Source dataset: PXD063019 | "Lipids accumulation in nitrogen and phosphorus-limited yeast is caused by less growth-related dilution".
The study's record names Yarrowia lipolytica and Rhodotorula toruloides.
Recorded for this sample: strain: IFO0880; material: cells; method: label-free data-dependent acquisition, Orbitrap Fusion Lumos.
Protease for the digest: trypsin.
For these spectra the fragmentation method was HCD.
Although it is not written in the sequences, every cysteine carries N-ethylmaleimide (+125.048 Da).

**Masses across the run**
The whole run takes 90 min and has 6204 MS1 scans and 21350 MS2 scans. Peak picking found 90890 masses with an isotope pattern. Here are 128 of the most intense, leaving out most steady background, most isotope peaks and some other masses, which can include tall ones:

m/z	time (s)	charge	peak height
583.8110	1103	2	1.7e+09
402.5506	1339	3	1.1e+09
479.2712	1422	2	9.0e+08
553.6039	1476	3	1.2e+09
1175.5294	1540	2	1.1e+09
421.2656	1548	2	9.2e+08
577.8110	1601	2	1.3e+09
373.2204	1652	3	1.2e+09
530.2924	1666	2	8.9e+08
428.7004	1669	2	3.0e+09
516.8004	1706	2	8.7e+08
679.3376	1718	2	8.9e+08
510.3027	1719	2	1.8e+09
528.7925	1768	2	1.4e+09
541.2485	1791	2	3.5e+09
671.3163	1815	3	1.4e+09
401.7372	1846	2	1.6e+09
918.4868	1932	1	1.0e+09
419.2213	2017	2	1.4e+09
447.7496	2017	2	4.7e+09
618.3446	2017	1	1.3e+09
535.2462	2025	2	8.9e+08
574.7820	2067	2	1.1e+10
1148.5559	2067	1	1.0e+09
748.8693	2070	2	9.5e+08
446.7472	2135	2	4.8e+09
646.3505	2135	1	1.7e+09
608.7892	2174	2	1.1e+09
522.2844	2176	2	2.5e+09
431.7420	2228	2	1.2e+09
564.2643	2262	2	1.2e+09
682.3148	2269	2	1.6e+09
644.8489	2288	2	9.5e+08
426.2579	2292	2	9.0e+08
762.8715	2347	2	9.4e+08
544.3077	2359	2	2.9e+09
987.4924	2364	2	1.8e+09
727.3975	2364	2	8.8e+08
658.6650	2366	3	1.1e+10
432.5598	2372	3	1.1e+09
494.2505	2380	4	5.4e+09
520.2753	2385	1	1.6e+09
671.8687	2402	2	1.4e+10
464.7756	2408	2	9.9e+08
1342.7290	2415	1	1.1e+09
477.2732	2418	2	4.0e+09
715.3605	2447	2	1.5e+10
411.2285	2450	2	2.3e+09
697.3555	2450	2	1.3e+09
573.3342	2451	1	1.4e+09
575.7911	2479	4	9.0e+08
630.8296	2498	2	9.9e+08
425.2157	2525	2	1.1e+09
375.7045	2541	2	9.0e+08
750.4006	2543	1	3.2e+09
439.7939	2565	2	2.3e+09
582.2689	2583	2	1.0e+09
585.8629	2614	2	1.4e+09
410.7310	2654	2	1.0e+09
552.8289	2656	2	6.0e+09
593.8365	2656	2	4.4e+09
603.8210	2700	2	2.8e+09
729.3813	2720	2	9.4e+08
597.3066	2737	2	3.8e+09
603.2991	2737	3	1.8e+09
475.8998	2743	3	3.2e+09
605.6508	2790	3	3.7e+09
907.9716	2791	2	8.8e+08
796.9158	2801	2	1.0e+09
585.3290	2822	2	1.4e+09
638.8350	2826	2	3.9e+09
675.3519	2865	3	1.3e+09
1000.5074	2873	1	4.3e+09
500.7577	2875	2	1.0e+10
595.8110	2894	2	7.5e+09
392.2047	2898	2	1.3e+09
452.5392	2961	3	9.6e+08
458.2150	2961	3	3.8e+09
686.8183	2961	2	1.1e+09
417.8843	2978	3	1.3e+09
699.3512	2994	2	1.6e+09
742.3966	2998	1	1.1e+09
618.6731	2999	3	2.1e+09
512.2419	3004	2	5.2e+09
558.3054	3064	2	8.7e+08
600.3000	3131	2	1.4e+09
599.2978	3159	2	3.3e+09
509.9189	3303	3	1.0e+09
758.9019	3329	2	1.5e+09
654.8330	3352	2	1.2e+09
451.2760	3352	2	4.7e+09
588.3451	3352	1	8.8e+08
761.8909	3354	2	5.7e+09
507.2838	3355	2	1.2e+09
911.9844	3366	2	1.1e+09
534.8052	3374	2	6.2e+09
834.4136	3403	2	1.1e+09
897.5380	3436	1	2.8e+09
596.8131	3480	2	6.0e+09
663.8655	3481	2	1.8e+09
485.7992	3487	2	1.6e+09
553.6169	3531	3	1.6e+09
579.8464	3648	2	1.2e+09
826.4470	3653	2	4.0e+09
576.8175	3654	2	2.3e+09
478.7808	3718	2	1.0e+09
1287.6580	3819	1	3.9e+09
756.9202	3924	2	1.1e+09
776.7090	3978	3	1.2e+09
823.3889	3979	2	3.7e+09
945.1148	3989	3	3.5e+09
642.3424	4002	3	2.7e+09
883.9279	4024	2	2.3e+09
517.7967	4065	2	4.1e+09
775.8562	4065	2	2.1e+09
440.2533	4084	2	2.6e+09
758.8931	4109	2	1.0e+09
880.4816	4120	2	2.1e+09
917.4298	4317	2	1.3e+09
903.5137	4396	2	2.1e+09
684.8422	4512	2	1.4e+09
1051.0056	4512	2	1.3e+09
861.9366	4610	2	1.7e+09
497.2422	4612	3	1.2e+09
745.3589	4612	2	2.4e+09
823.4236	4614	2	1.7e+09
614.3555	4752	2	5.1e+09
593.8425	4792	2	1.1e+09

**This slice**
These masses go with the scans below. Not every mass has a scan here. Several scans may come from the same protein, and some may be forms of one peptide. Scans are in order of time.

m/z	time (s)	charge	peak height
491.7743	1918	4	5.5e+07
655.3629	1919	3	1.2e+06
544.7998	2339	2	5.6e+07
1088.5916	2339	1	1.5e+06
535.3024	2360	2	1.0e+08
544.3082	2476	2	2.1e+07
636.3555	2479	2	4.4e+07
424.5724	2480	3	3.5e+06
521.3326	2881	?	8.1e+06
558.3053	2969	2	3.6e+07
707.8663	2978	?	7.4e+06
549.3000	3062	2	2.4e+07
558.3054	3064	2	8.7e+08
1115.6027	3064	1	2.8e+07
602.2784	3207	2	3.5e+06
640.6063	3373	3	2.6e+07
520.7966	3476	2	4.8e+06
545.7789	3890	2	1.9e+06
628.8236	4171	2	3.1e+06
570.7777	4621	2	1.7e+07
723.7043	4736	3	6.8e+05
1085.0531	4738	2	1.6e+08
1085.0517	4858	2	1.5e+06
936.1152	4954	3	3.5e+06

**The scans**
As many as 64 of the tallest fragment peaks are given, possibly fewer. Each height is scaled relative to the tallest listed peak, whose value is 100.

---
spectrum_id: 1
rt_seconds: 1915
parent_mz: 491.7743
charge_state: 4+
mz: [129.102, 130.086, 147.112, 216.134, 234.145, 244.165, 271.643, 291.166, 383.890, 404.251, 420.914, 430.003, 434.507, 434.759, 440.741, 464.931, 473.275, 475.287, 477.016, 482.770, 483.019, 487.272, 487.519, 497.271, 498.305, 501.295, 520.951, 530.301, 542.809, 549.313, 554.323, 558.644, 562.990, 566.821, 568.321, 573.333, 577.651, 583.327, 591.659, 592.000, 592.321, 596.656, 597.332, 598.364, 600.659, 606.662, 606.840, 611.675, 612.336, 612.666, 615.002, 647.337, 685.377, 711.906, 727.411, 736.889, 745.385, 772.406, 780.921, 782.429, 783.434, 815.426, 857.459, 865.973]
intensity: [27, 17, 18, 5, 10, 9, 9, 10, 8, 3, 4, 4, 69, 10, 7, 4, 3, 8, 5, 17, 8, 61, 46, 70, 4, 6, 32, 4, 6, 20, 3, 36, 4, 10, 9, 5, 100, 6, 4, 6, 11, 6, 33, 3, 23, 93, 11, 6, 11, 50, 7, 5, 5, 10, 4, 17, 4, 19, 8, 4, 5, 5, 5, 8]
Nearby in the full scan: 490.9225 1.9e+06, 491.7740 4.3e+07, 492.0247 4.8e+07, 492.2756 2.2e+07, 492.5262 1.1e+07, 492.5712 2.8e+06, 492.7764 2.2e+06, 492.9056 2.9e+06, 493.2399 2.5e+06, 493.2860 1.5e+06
ID: NDRRPIQIRPAGDALGSK 99%
From: BY PROTMAP: gi|472588406|gb|EMS25878.1| cell wall integrity signaling protein [Rhodosporidium toruloides NP11] gi|647396197|emb|CDR38221.1| RHTO0S03e06150g1_1 [Rhodosporidium toruloides] (FGENESH: predicted gene_1.615, A0A0K3C523)
Identified fragments: {"y1": 147.112, "y2": 234.145, "y3": 291.166, "y4": 404.251, "y5": 475.287, "y7": 647.337, "y9": 815.426, "y11 2+": 542.809, "y12 2+": 606.840, "y14 2+": 711.906, "y16 4+": 434.507, "b4 2+": 271.643, "b7 2+": 440.741, "b9 3+": 383.890, "b13 3+": 497.271, "b14 2+": 780.921, "b14 3+": 520.951, "b15 3+": 558.644, "b16 2+": 865.973, "b16 3+": 577.651, "b17 3+": 606.662, "y1-H2O": 129.102, "y1-NH3": 130.086, "y2-H2O": 216.134, "b9-NH3 2+": 566.821, "b13-NH3 2+": 736.889, "b14-NH3 2+": 772.406, "b16-NH3 2+": 857.459, "precursor-H2O 4+": 487.272, "precursor-NH3 4+": 487.519, "y16 4+ isotope": 434.759}

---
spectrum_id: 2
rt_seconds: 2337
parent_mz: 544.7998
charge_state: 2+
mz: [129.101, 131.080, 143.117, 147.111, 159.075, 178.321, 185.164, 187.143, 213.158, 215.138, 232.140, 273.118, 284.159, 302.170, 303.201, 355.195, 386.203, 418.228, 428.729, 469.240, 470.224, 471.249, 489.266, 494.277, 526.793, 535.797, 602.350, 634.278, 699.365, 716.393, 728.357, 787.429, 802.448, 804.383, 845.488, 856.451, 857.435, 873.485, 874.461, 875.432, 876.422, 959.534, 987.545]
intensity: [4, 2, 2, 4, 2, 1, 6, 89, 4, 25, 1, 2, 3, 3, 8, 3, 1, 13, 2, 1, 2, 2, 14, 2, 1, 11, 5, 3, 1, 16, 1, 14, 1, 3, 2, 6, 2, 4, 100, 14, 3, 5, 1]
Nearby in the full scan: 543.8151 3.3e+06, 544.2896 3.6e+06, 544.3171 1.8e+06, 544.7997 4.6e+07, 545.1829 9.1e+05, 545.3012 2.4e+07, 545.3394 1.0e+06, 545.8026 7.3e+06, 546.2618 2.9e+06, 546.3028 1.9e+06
ID: TLSANLAN[+0.9840]GVK 99%
From: FGENESH: predicted gene_11.196 protein (FGENESH: predicted gene_11.196, A0A0K3CJJ3)
Identified fragments: {"y1": 147.111, "y3": 303.201, "y4": 418.228, "y5": 489.266, "y6": 602.350, "y7": 716.393, "y8": 787.429, "y9": 874.461, "y10": 987.545, "y10 2+": 494.277, "b2": 215.138, "b3": 302.170, "y1-H2O": 129.101, "y7-NH3": 699.365, "y9-H2O": 856.451, "y9-NH3": 857.435, "y9-H2O 2+": 428.729, "b3-H2O": 284.159, "b4-H2O": 355.195, "b5-H2O": 469.240, "b5-NH3": 470.224, "a2": 187.143, "precursor-H2O 2+": 535.797, "int SA-CO": 131.080, "int SA": 159.075, "int SAN": 273.118, "int LSAN": 386.203}

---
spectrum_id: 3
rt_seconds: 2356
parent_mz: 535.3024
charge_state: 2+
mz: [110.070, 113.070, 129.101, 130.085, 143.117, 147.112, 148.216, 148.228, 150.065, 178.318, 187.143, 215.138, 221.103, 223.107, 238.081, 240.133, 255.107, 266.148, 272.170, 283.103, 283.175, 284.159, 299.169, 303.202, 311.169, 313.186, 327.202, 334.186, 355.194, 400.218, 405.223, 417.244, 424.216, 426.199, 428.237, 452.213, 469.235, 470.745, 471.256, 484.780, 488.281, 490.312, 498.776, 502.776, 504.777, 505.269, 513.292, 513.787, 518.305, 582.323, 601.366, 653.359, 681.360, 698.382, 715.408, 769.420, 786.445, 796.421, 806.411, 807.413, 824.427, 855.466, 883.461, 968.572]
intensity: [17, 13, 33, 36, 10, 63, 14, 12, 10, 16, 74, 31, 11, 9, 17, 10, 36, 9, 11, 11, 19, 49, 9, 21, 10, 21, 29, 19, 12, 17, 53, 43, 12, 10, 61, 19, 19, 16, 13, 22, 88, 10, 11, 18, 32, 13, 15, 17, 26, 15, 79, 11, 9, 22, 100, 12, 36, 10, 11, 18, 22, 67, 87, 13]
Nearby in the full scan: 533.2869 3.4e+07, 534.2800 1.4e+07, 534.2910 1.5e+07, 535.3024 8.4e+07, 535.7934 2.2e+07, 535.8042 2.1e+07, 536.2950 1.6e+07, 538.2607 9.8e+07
Against scan 2, this peptide measures about 18.99 Da lighter. The peaks in common include scan 2's b2, y1 and y3. Shifted by that mass, divided by the ion's charge: scan 2's y9 to 855.466, y10 2+ to 484.780.
ID: TLS[-18.0106]ANLANGVK 90%
From: FGENESH: predicted gene_11.196 protein (FGENESH: predicted gene_11.196, A0A0K3CJJ3)
Identified fragments: {"y1": 147.112, "y3": 303.202, "y4": 417.244, "y5": 488.281, "y6": 601.366, "y7": 715.408, "y8": 786.445, "y9": 855.466, "y9 2+": 428.237, "y10 2+": 484.780, "b2": 215.138, "b3": 284.159, "b4": 355.194, "b5": 469.235, "b6": 582.323, "b7": 653.359, "b9": 824.427, "y1-H2O": 129.101, "y1-NH3": 130.085, "y4-NH3": 400.218, "y5-NH3": 471.256, "y7-NH3": 698.382, "y8-NH3": 769.420, "b3-H2O": 266.148, "b5-NH3": 452.213, "b9-H2O": 806.411, "a2": 187.143, "a4": 327.202, "int S[-18.0106]AN": 255.107, "int ANL": 299.169}

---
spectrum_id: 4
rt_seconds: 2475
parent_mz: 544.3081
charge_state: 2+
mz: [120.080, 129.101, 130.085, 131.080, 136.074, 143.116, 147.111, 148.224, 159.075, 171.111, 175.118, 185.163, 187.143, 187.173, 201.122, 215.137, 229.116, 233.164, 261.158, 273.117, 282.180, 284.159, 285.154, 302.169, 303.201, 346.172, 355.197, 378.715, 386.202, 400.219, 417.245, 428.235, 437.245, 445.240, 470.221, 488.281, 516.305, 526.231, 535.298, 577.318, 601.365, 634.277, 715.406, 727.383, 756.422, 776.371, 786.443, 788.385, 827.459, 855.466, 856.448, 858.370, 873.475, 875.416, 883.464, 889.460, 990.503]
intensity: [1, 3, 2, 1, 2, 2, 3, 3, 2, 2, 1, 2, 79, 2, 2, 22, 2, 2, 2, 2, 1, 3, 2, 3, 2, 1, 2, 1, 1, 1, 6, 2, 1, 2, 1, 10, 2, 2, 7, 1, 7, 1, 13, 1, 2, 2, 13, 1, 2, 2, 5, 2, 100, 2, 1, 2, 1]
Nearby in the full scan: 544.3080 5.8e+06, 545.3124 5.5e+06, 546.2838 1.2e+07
Compared with scan 2, the neutral mass is about 0.98 Da lighter. The peaks in common include scan 2's b2, b3, y1 and y3. Moved by the same mass: scan 2's y4 to 417.245, y5 to 488.281, y6 to 601.365, y7 to 715.406, y8 to 786.443.
ID: TLSANLANGVK 99%
From: FGENESH: predicted gene_11.196 protein (FGENESH: predicted gene_11.196, A0A0K3CJJ3)
Identified fragments: {"y1": 147.111, "y3": 303.201, "y4": 417.245, "y5": 488.281, "y6": 601.365, "y7": 715.406, "y8": 786.443, "y9": 873.475, "y9 2+": 437.245, "b2": 215.137, "b3": 302.169, "y1-H2O": 129.101, "y1-NH3": 130.085, "y4-NH3": 400.219, "y9-H2O": 855.466, "y9-NH3": 856.448, "y9-H2O 2+": 428.235, "b3-H2O": 284.159, "b4-H2O": 355.197, "b5-NH3": 470.221, "a2": 187.143, "precursor-H2O 2+": 535.298, "int SA-CO": 131.080, "int SA": 159.075, "int LS": 201.122, "int SAN": 273.117, "int LSAN": 386.202}

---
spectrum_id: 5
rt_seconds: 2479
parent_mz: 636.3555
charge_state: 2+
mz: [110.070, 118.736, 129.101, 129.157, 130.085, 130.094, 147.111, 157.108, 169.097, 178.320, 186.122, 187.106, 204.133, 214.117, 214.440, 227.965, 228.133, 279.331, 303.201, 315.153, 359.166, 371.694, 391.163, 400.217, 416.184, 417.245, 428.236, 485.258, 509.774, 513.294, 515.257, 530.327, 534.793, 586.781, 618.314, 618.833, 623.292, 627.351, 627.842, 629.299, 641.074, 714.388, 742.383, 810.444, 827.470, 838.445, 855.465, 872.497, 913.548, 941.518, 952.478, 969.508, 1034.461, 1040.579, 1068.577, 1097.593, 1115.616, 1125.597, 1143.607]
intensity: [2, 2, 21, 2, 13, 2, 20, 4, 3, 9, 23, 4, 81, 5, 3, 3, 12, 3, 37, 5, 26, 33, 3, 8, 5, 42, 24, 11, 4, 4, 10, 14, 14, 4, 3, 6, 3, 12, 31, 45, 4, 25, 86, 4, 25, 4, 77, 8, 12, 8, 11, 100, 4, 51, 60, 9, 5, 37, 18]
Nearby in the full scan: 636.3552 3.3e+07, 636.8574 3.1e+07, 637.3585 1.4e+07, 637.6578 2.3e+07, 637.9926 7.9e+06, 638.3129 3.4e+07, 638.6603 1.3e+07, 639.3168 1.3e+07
ID: RSDGVNIINVGK 99%
From: Small ribosomal subunit protein uS2 (FGENESH: predicted gene_3.346, A0A061AVR2)
Identified fragments: {"y1": 147.111, "y2": 204.133, "y3": 303.201, "y4": 417.245, "y5": 530.327, "y9": 913.548, "b3": 359.166, "b4": 416.184, "b5": 515.257, "b6": 629.299, "b6 2+": 315.153, "b7": 742.383, "b7 2+": 371.694, "b8": 855.465, "b8 2+": 428.236, "b9": 969.508, "b9 2+": 485.258, "b10": 1068.577, "b10 2+": 534.793, "b11": 1125.597, "y1-H2O": 129.101, "y1-NH3": 130.085, "y2-H2O": 186.122, "y2-NH3": 187.106, "y4-NH3": 400.217, "y11-H2O": 1097.593, "b8-NH3": 838.445, "b9-NH3": 952.478, "a7": 714.388, "a8": 827.470, "a9": 941.518, "a10": 1040.579, "precursor-H2O 2+": 627.351, "precursor-NH3 2+": 627.842, "int VN": 214.117, "int NI": 228.133}

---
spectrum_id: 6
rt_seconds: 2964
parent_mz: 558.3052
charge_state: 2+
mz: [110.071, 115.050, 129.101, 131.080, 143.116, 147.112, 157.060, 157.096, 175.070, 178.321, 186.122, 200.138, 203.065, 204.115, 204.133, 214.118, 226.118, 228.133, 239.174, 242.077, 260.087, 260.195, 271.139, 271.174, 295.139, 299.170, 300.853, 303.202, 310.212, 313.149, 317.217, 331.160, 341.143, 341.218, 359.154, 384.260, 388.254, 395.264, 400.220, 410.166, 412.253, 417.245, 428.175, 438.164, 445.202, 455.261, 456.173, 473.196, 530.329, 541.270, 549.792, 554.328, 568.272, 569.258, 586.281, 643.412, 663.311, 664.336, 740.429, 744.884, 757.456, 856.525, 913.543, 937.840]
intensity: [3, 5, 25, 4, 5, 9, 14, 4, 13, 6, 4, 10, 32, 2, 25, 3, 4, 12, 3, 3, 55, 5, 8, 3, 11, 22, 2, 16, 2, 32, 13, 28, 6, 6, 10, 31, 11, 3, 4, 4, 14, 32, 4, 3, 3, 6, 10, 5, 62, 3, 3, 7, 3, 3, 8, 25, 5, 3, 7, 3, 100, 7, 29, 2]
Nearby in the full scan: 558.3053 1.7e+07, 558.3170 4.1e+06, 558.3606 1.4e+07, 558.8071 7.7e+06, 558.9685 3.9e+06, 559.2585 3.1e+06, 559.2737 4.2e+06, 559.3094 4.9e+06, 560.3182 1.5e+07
Compared with scan 5, this peptide measures about 156.10 Da lighter. The peaks in common include that scan's y1, y2, y3, y4, y5 and y9. Moved by the same mass: that scan's b3 to 203.065 (b2 here), b4 to 260.087 (b3 here), b5 to 359.154 (b4 here), b6 to 473.196 (b5 here), b7 to 586.281 (b6 here).
ID: SDGVNIINVGK 99%
From: Small ribosomal subunit protein uS2 (FGENESH: predicted gene_3.346, A0A061AVR2)
Identified fragments: {"y1": 147.112, "y2": 204.133, "y3": 303.202, "y4": 417.245, "y5": 530.329, "y6": 643.412, "y7": 757.456, "y8": 856.525, "y9": 913.543, "b2": 203.065, "b3": 260.087, "b4": 359.154, "b5": 473.196, "b6": 586.281, "y1-H2O": 129.101, "y2-H2O": 186.122, "y4-NH3": 400.220, "y7-NH3": 740.429, "b3-H2O": 242.077, "b4-H2O": 341.143, "b5-NH3": 456.173, "b6-H2O": 568.272, "b6-NH3": 569.258, "a2": 175.070, "a4": 331.160, "a5": 445.202, "precursor-NH3 2+": 549.792, "int GV": 157.096, "int NI-CO": 200.138, "int VN": 214.118, "int NI": 228.133, "int GVN": 271.139, "int NII": 341.218, "int NIIN": 455.261}

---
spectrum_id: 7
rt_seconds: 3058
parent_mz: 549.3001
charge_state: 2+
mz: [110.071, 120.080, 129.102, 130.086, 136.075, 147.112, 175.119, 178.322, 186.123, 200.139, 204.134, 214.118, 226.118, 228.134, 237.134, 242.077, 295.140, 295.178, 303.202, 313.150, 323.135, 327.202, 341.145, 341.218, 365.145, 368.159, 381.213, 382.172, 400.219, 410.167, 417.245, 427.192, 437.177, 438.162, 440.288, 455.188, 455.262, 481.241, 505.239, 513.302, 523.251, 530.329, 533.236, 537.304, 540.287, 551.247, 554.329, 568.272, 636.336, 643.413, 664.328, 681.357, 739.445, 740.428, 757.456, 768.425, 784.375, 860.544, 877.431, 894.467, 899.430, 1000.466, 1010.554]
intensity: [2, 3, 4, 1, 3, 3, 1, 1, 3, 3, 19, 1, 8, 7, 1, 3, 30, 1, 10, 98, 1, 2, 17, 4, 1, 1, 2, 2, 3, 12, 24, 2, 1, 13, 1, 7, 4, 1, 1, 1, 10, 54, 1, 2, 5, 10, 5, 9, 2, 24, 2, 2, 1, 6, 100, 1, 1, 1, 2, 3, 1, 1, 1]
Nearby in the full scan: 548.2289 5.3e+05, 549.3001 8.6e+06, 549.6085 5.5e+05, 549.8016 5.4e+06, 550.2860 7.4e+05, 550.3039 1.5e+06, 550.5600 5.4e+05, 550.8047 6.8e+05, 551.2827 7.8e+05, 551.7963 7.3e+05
Compared with scan 6, this peptide measures about 18.01 Da lighter. Recurring here: scan 6's y1, y2, y3, y4, y5, y6 and y7. Moved by the same mass: scan 6's b3 to 242.077, b4 to 341.145, b5 to 455.188, b6 to 568.272.
ID: SD[-18.0106]GVNIINVGK 65%; S[-18.0106]DGVNIINVGK 25%
From: Small ribosomal subunit protein uS2 (FGENESH: predicted gene_3.346, A0A061AVR2)
Identified fragments for the first candidate: {"y1": 147.112, "y2": 204.134, "y3": 303.202, "y4": 417.245, "y5": 530.329, "y6": 643.413, "y7": 757.456, "y10": 1010.554, "b3": 242.077, "b4": 341.145, "b5": 455.188, "b6": 568.272, "b7": 681.357, "b9": 894.467, "y1-H2O": 129.102, "y1-NH3": 130.086, "y2-H2O": 186.123, "y4-NH3": 400.219, "y5-NH3": 513.302, "y7-NH3": 740.428, "b4-H2O": 323.135, "b5-H2O": 437.177, "b5-NH3": 438.162, "b6-NH3": 551.247, "b7-NH3": 664.328, "a4": 313.150, "a5": 427.192, "int NI-CO": 200.139, "int VN": 214.118, "int NI": 228.134, "int VNI": 327.202, "int NII": 341.218, "int D[-18.0106]GVN": 368.159, "int VNII": 440.288, "int NIIN": 455.262}

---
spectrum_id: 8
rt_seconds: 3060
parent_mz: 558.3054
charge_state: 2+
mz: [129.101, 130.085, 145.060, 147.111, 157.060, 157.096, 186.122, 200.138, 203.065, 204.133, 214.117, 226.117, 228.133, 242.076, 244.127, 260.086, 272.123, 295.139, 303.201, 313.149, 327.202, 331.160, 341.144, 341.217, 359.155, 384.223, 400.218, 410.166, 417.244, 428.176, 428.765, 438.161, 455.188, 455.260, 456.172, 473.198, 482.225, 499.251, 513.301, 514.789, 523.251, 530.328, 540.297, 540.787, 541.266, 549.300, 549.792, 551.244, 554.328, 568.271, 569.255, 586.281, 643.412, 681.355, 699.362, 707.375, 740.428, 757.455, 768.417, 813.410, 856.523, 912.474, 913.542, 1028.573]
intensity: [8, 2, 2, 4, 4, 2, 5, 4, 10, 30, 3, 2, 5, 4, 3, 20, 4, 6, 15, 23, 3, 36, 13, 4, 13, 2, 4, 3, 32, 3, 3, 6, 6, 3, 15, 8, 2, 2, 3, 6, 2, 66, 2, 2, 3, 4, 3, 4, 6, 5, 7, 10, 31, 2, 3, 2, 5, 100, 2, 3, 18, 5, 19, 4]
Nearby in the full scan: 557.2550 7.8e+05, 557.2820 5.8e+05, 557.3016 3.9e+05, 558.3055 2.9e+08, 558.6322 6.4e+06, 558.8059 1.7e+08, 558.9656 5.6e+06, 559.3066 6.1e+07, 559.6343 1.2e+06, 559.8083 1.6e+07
Same precursor as scan 6, but 2 min later. Recurring here: that scan's y2, y3, y4, y5, y6, y7, y8 and y9.
ID: SDGVNIINVGK 99%
From: Small ribosomal subunit protein uS2 (FGENESH: predicted gene_3.346, A0A061AVR2)
Identified fragments: {"y1": 147.111, "y2": 204.133, "y3": 303.201, "y4": 417.244, "y5": 530.328, "y6": 643.412, "y7": 757.455, "y8": 856.523, "y8 2+": 428.765, "y9": 913.542, "y10": 1028.573, "y10 2+": 514.789, "b2": 203.065, "b3": 260.086, "b4": 359.155, "b5": 473.198, "b6": 586.281, "b7": 699.362, "b8": 813.410, "b9": 912.474, "y1-H2O": 129.101, "y1-NH3": 130.085, "y2-H2O": 186.122, "y4-NH3": 400.218, "y5-NH3": 513.301, "y7-NH3": 740.428, "b3-H2O": 242.076, "b4-H2O": 341.144, "b5-H2O": 455.188, "b5-NH3": 456.172, "b6-H2O": 568.271, "b6-NH3": 569.255, "b7-H2O": 681.355, "a4": 331.160, "precursor-H2O 2+": 549.300, "precursor-NH3 2+": 549.792, "int GV": 157.096, "int NI-CO": 200.138, "int VN": 214.117, "int NI": 228.133, "int DGV": 272.123, "int VNI": 327.202, "int NII": 341.217, "int GVNI": 384.223, "int NIIN": 455.260}

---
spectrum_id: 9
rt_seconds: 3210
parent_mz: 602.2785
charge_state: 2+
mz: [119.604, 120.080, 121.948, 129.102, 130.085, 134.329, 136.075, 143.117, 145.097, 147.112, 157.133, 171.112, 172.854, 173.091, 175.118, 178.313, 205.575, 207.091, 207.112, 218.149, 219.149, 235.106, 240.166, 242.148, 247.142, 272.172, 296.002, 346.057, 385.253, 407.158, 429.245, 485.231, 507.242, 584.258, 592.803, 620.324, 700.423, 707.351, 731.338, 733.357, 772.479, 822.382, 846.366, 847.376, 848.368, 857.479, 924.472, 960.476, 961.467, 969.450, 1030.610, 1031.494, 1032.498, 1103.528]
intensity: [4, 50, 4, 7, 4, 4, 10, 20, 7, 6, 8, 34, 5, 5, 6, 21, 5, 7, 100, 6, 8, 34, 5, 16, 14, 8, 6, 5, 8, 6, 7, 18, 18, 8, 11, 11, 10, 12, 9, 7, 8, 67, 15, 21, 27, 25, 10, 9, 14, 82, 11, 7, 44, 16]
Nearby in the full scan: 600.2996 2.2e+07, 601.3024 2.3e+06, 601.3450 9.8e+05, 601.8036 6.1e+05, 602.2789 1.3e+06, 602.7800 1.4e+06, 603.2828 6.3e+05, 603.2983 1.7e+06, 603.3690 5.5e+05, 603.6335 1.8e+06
ID: SFFDSISSDAK 99%
From: RHTO0S18e00496g1_1 (RHTO0S_18e00496g, A0A061BGF1)
Identified fragments: {"y1": 147.112, "y2": 218.149, "y5": 507.242, "y6": 620.324, "y7": 707.351, "y8": 822.382, "y9": 969.450, "y9 2+": 485.231, "b2": 235.106, "y1-H2O": 129.102, "y1-NH3": 130.085, "a2": 207.112, "Imm-F": 120.080}

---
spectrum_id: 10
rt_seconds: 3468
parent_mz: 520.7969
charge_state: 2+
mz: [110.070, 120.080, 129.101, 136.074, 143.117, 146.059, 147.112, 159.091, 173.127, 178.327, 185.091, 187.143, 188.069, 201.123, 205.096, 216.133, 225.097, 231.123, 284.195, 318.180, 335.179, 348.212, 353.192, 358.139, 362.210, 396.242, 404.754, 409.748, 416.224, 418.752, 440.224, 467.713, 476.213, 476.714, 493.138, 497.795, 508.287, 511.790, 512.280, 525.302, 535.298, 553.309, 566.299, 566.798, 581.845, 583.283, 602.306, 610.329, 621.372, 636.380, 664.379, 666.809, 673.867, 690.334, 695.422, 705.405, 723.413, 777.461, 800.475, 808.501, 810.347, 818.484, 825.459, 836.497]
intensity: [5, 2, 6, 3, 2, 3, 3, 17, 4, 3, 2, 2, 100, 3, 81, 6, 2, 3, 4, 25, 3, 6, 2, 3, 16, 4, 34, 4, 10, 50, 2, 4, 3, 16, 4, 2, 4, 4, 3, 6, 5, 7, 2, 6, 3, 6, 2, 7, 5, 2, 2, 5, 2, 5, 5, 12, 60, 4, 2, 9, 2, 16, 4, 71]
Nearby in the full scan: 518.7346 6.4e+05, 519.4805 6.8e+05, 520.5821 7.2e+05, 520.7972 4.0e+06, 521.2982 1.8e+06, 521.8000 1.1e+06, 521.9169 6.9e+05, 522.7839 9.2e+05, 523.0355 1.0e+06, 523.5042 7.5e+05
ID: SKHSIGLIW 99%
From: Small ribosomal subunit protein uS2 (FGENESH: predicted gene_3.346, A0A061AVR2)
Identified fragments: {"y1": 205.096, "y2": 318.180, "y7": 825.459, "b2": 216.133, "b3": 353.192, "b4": 440.224, "b5": 553.309, "b6": 610.329, "b7": 723.413, "b7 2+": 362.210, "b8": 836.497, "b8 2+": 418.752, "b3-H2O": 335.179, "b5-H2O": 535.298, "b7-H2O": 705.405, "b8-H2O": 818.484, "b8-H2O 2+": 409.748, "a7": 695.422, "a8": 808.501, "precursor-H2O 2+": 511.790, "precursor-NH3 2+": 512.280, "int SI-CO": 173.127, "int SI": 201.123, "int HS": 225.097, "int IGL": 284.195, "Imm-H": 110.070, "Imm-W": 159.091}

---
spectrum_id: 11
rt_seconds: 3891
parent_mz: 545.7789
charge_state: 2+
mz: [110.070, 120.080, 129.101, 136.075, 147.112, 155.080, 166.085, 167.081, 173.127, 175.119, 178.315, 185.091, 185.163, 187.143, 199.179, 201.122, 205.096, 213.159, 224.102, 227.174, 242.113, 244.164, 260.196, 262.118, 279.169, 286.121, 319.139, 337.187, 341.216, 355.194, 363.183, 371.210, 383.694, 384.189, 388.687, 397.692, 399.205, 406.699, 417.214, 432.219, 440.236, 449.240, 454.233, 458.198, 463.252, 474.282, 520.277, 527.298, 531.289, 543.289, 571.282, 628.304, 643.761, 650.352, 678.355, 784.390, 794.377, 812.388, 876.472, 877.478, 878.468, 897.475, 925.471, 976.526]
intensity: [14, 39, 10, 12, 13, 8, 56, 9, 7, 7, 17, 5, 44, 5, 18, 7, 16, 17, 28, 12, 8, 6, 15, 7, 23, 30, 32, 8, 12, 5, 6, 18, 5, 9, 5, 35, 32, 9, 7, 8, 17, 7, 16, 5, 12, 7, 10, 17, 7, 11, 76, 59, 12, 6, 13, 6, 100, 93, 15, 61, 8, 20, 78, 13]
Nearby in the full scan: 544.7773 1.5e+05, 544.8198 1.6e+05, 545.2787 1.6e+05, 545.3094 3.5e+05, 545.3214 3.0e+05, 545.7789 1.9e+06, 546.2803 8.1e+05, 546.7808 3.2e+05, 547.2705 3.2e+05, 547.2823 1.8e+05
ID: REDGIGPSLF 99%
From: RHTO0S18e00496g1_1 (RHTO0S_18e00496g, A0A061BGF1)
Identified fragments: {"y1": 166.085, "y2": 279.169, "y4": 463.252, "y5": 520.277, "b4": 458.198, "b5": 571.282, "b6": 628.304, "b7 2+": 363.183, "b8": 812.388, "b8 2+": 406.699, "b9": 925.471, "b8-H2O": 794.377, "b8-H2O 2+": 397.692, "b9-H2O 2+": 454.233, "a5": 543.289, "a8": 784.390, "a9": 897.475, "int GP": 155.080, "int PS-H2O": 167.081, "int SL-CO": 173.127, "int PS": 185.091, "int SL": 201.122, "int GPS-H2O": 224.102, "int GPS": 242.113, "int IGPS": 355.194, "Imm-F": 120.080}

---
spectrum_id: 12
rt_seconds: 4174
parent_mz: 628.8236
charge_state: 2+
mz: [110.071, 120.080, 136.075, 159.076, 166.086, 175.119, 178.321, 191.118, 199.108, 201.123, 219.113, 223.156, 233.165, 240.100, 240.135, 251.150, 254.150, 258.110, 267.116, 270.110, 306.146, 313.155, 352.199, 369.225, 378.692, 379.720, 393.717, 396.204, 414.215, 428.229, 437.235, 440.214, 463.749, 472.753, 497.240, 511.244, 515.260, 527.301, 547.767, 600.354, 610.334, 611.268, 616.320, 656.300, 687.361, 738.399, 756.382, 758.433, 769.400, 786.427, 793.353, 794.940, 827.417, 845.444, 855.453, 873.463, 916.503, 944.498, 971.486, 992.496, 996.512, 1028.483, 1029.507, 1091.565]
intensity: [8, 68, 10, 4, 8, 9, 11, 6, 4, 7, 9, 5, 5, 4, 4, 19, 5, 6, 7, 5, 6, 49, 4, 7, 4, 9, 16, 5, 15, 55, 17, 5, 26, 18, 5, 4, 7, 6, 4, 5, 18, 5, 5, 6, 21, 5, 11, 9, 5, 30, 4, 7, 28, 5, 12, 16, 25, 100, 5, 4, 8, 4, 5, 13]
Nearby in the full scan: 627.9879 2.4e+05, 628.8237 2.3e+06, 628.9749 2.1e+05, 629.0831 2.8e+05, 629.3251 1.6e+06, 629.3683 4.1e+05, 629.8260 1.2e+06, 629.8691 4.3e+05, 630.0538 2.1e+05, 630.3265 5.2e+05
ID: YGRAPAAVSAFF 99%
From: FGENESH: predicted gene_6.367 protein (FGENESH: predicted gene_6.367, A0A0K3CCV4)
Identified fragments: {"y1": 166.086, "y2": 313.155, "b6": 616.320, "b7": 687.361, "b8": 786.427, "b8 2+": 393.717, "b9": 873.463, "b9 2+": 437.235, "b10": 944.498, "b10 2+": 472.753, "b11": 1091.565, "b8-NH3": 769.400, "b9-H2O": 855.453, "b9-H2O 2+": 428.229, "b10-H2O 2+": 463.749, "a8": 758.433, "a10": 916.503, "int SA": 159.076, "int AF-CO": 191.118, "int AF": 219.113, "int APA": 240.135, "int SAF": 306.146, "Imm-F": 120.080, "Imm-Y": 136.075}

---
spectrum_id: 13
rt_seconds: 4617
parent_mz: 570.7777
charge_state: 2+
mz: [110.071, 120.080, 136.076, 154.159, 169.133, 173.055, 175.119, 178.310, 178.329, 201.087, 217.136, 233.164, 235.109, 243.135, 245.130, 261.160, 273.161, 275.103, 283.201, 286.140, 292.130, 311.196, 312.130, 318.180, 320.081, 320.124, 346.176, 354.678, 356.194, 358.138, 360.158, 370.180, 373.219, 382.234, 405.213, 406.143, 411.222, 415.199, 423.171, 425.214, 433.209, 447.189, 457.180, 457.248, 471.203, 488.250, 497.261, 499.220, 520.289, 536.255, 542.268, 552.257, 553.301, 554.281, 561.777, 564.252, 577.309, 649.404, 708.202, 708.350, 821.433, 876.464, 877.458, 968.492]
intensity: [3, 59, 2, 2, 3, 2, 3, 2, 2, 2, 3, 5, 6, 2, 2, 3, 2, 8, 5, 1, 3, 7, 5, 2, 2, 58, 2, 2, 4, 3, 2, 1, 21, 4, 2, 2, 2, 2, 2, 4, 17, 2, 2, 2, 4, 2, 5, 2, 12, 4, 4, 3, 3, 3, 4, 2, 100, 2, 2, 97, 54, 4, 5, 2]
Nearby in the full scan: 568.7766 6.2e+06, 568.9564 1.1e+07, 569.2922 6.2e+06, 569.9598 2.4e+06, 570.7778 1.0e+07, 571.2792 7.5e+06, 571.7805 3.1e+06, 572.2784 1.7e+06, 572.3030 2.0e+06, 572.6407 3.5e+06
ID: DGFLMGFPTR 99%
From: FGENESH: predicted gene_6.367 protein (FGENESH: predicted gene_6.367, A0A0K3CCV4)
Identified fragments: {"y1": 175.119, "y3": 373.219, "y4": 520.289, "y5": 577.309, "y6": 708.350, "y6 2+": 354.678, "y7": 821.433, "y7 2+": 411.222, "y8": 968.492, "b2": 173.055, "b3": 320.124, "b4": 433.209, "b5": 564.252, "y3-NH3": 356.194, "b4-H2O": 415.199, "a3": 292.130, "a4": 405.213, "a5": 536.255, "precursor-H2O 2+": 561.777, "int LM-CO": 217.136, "int FL-CO": 233.164, "int LM": 245.130, "int FL": 261.160, "int GFL": 318.180, "int FPT": 346.176, "Imm-F": 120.080}

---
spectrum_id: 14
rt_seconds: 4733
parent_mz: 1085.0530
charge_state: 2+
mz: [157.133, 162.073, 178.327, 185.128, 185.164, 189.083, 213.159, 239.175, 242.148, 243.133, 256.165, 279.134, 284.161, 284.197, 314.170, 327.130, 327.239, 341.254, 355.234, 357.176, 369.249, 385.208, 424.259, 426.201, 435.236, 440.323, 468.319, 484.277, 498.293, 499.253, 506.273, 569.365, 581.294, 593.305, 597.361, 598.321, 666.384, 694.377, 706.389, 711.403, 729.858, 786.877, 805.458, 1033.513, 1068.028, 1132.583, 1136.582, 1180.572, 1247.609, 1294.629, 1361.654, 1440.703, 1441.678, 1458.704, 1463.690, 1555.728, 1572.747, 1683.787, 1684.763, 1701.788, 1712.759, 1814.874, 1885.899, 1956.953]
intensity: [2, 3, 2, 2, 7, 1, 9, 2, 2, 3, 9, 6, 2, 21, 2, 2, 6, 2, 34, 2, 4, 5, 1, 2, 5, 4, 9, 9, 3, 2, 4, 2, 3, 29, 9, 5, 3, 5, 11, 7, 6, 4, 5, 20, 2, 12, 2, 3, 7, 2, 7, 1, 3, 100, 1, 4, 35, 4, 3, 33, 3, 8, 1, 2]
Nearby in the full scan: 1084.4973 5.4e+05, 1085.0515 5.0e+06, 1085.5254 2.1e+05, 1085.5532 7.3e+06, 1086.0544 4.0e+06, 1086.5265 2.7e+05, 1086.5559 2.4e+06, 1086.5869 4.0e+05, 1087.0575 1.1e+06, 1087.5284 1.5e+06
ID: VIAAIENPNDVCVISARPY 99%
From: Small ribosomal subunit protein uS2 (FGENESH: predicted gene_3.346, A0A061AVR2)
Identified fragments: {"y2": 279.134, "y3": 435.236, "y4": 506.273, "y5": 593.305, "y6": 706.389, "y7": 805.458, "y8": 1033.513, "y9": 1132.583, "y10": 1247.609, "y11": 1361.654, "y12": 1458.704, "y12 2+": 729.858, "y13": 1572.747, "y13 2+": 786.877, "y14": 1701.788, "y15": 1814.874, "y16": 1885.899, "y17": 1956.953, "b2": 213.159, "b3": 284.197, "b4": 355.234, "b5": 468.319, "b6": 597.361, "b7": 711.403, "y12-H2O": 1440.703, "y12-NH3": 1441.678, "y13-NH3": 1555.728, "y14-H2O": 1683.787, "y14-NH3": 1684.763, "b7-NH3": 694.377, "a2": 185.164, "a4": 327.239, "a5": 440.323, "a6": 569.365, "int IA-CO": 157.133, "int IA": 185.128, "int IE": 243.133, "int IAA": 256.165, "int AIE": 314.170, "int PND": 327.130, "int IEN": 357.176, "int IAAI": 369.249, "int AAIE": 385.208, "int PNDV": 426.201}

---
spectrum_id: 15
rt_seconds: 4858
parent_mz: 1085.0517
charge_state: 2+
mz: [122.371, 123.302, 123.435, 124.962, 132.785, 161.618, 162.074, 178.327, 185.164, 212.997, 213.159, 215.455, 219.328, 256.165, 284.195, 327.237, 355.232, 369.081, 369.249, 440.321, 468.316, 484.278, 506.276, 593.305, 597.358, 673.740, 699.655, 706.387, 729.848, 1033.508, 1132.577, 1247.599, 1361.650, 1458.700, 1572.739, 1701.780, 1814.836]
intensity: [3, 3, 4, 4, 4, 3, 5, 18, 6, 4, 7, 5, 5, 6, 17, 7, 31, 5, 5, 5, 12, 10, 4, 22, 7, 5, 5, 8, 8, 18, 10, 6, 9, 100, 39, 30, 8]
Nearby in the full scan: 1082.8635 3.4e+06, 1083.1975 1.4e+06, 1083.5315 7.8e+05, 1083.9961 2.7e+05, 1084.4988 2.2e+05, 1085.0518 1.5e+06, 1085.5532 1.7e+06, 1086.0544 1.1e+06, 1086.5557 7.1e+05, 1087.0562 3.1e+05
The same precursor as scan 14, but 2 min later. Shared peaks include scan 14's y8, y9, y10, y11, y12, y12 2+, y13 and y14.
ID: VIAAIENPNDVCVISARPY 99%
From: Small ribosomal subunit protein uS2 (FGENESH: predicted gene_3.346, A0A061AVR2)
Identified fragments: {"y5": 593.305, "y6": 706.387, "y8": 1033.508, "y9": 1132.577, "y10": 1247.599, "y11": 1361.650, "y12": 1458.700, "y12 2+": 729.848, "y13": 1572.739, "y14": 1701.780, "b2": 213.159, "b3": 284.195, "b4": 355.232, "b5": 468.316, "b6": 597.358, "a2": 185.164, "a4": 327.237, "a5": 440.321, "int IAA": 256.165, "int IAAI": 369.249}

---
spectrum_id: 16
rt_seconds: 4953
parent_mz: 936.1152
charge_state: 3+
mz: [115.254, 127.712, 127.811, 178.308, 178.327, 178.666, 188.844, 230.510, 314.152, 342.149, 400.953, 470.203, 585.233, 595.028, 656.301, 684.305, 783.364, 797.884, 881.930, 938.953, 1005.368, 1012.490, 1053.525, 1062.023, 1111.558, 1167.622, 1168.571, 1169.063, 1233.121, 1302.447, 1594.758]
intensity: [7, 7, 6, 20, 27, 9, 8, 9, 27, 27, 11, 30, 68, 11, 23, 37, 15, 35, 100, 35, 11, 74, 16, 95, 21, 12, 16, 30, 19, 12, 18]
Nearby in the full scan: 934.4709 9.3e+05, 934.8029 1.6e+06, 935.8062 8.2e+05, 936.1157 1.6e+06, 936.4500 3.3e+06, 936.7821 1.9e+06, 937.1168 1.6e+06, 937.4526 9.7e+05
ID: CLQDVVFNPAPVTEGYAQTQHHAR 90%
From: BY PROTMAP: gi|472588406|gb|EMS25878.1| cell wall integrity signaling protein [Rhodosporidium toruloides NP11] gi|647396197|emb|CDR38221.1| RHTO0S03e06150g1_1 [Rhodosporidium toruloides] (FGENESH: predicted gene_1.615, A0A0K3C523)
Identified fragments: {"y9": 1111.558, "y10": 1168.571, "y14": 1594.758, "y14 2+": 797.884, "y16 2+": 881.930, "y17 2+": 938.953, "y18 2+": 1012.490, "y19 2+": 1062.023, "y21 2+": 1169.063, "y22 2+": 1233.121, "b2": 342.149, "b3": 470.203, "b4": 585.233, "b5": 684.305, "b6": 783.364, "y19-NH3 2+": 1053.525, "a2": 314.152}

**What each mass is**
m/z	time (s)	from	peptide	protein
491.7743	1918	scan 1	NDRRPIQIRPAGDALGSK	BY PROTMAP: gi|472588406|gb|EMS25878.1| cell wall integrity signaling protein [Rhodosporidium toruloides NP11] gi|647396197|emb|CDR38221.1| RHTO0S03e06150g1_1 [Rhodosporidium toruloides] (A0A0K3C523)
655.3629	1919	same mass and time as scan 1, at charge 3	NDRRPIQIRPAGDALGSK	BY PROTMAP: gi|472588406|gb|EMS25878.1| cell wall integrity signaling protein [Rhodosporidium toruloides NP11] gi|647396197|emb|CDR38221.1| RHTO0S03e06150g1_1 [Rhodosporidium toruloides] (A0A0K3C523)
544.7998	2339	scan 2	TLSANLAN[+0.9840]GVK	FGENESH: predicted gene_11.196 protein (A0A0K3CJJ3)
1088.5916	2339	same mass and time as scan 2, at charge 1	TLSANLAN[+0.9840]GVK	FGENESH: predicted gene_11.196 protein (A0A0K3CJJ3)
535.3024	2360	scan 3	TLS[-18.0106]ANLANGVK	FGENESH: predicted gene_11.196 protein (A0A0K3CJJ3)
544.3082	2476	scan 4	TLSANLANGVK	FGENESH: predicted gene_11.196 protein (A0A0K3CJJ3)
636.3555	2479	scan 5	RSDGVNIINVGK	Small ribosomal subunit protein uS2 (A0A061AVR2)
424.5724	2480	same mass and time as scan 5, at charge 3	RSDGVNIINVGK	Small ribosomal subunit protein uS2 (A0A061AVR2)
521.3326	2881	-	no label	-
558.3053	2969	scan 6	SDGVNIINVGK	Small ribosomal subunit protein uS2 (A0A061AVR2)
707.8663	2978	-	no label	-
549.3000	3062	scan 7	SD[-18.0106]GVNIINVGK (site uncertain)	Small ribosomal subunit protein uS2 (A0A061AVR2)
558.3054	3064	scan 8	SDGVNIINVGK	Small ribosomal subunit protein uS2 (A0A061AVR2)
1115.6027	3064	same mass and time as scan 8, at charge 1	SDGVNIINVGK	Small ribosomal subunit protein uS2 (A0A061AVR2)
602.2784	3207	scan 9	SFFDSISSDAK	RHTO0S18e00496g1_1 (A0A061BGF1)
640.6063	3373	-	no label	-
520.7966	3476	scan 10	SKHSIGLIW	Small ribosomal subunit protein uS2 (A0A061AVR2)
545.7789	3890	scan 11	REDGIGPSLF	RHTO0S18e00496g1_1 (A0A061BGF1)
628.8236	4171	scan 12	YGRAPAAVSAFF	FGENESH: predicted gene_6.367 protein (A0A0K3CCV4)
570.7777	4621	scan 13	DGFLMGFPTR	FGENESH: predicted gene_6.367 protein (A0A0K3CCV4)
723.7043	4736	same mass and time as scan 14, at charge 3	VIAAIENPNDVCVISARPY	Small ribosomal subunit protein uS2 (A0A061AVR2)
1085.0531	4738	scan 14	VIAAIENPNDVCVISARPY	Small ribosomal subunit protein uS2 (A0A061AVR2)
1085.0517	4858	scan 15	VIAAIENPNDVCVISARPY	Small ribosomal subunit protein uS2 (A0A061AVR2)
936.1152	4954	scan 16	CLQDVVFNPAPVTEGYAQTQHHAR	BY PROTMAP: gi|472588406|gb|EMS25878.1| cell wall integrity signaling protein [Rhodosporidium toruloides NP11] gi|647396197|emb|CDR38221.1| RHTO0S03e06150g1_1 [Rhodosporidium toruloides] (A0A0K3C523)

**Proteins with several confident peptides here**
- Scans 1 and 16: 2 peptides of BY PROTMAP: gi|472588406|gb|EMS25878.1| cell wall integrity signaling protein [Rhodosporidium toruloides NP11] gi|647396197|emb|CDR38221.1| RHTO0S03e06150g1_1 [Rhodosporidium toruloides] (FGENESH: predicted gene_1.615, A0A0K3C523). These scans cover residues 233-256 and 615-632 of its 852 residues.
- Scans 5, 6, 7, 8, 10, 14 and 15: 4 peptides of Small ribosomal subunit protein uS2 (FGENESH: predicted gene_3.346, A0A061AVR2). These scans cover residues 44-55, 66-84 and 169-177 of its 293 residues.
- Scans 9 and 11: 2 peptides of RHTO0S18e00496g1_1 (RHTO0S_18e00496g, A0A061BGF1). These scans cover residues 322-331 and 433-443 of its 542 residues.
- Scans 12 and 13: 2 peptides of FGENESH: predicted gene_6.367 protein (FGENESH: predicted gene_6.367, A0A0K3CCV4). These scans cover residues 74-95 of its 343 residues.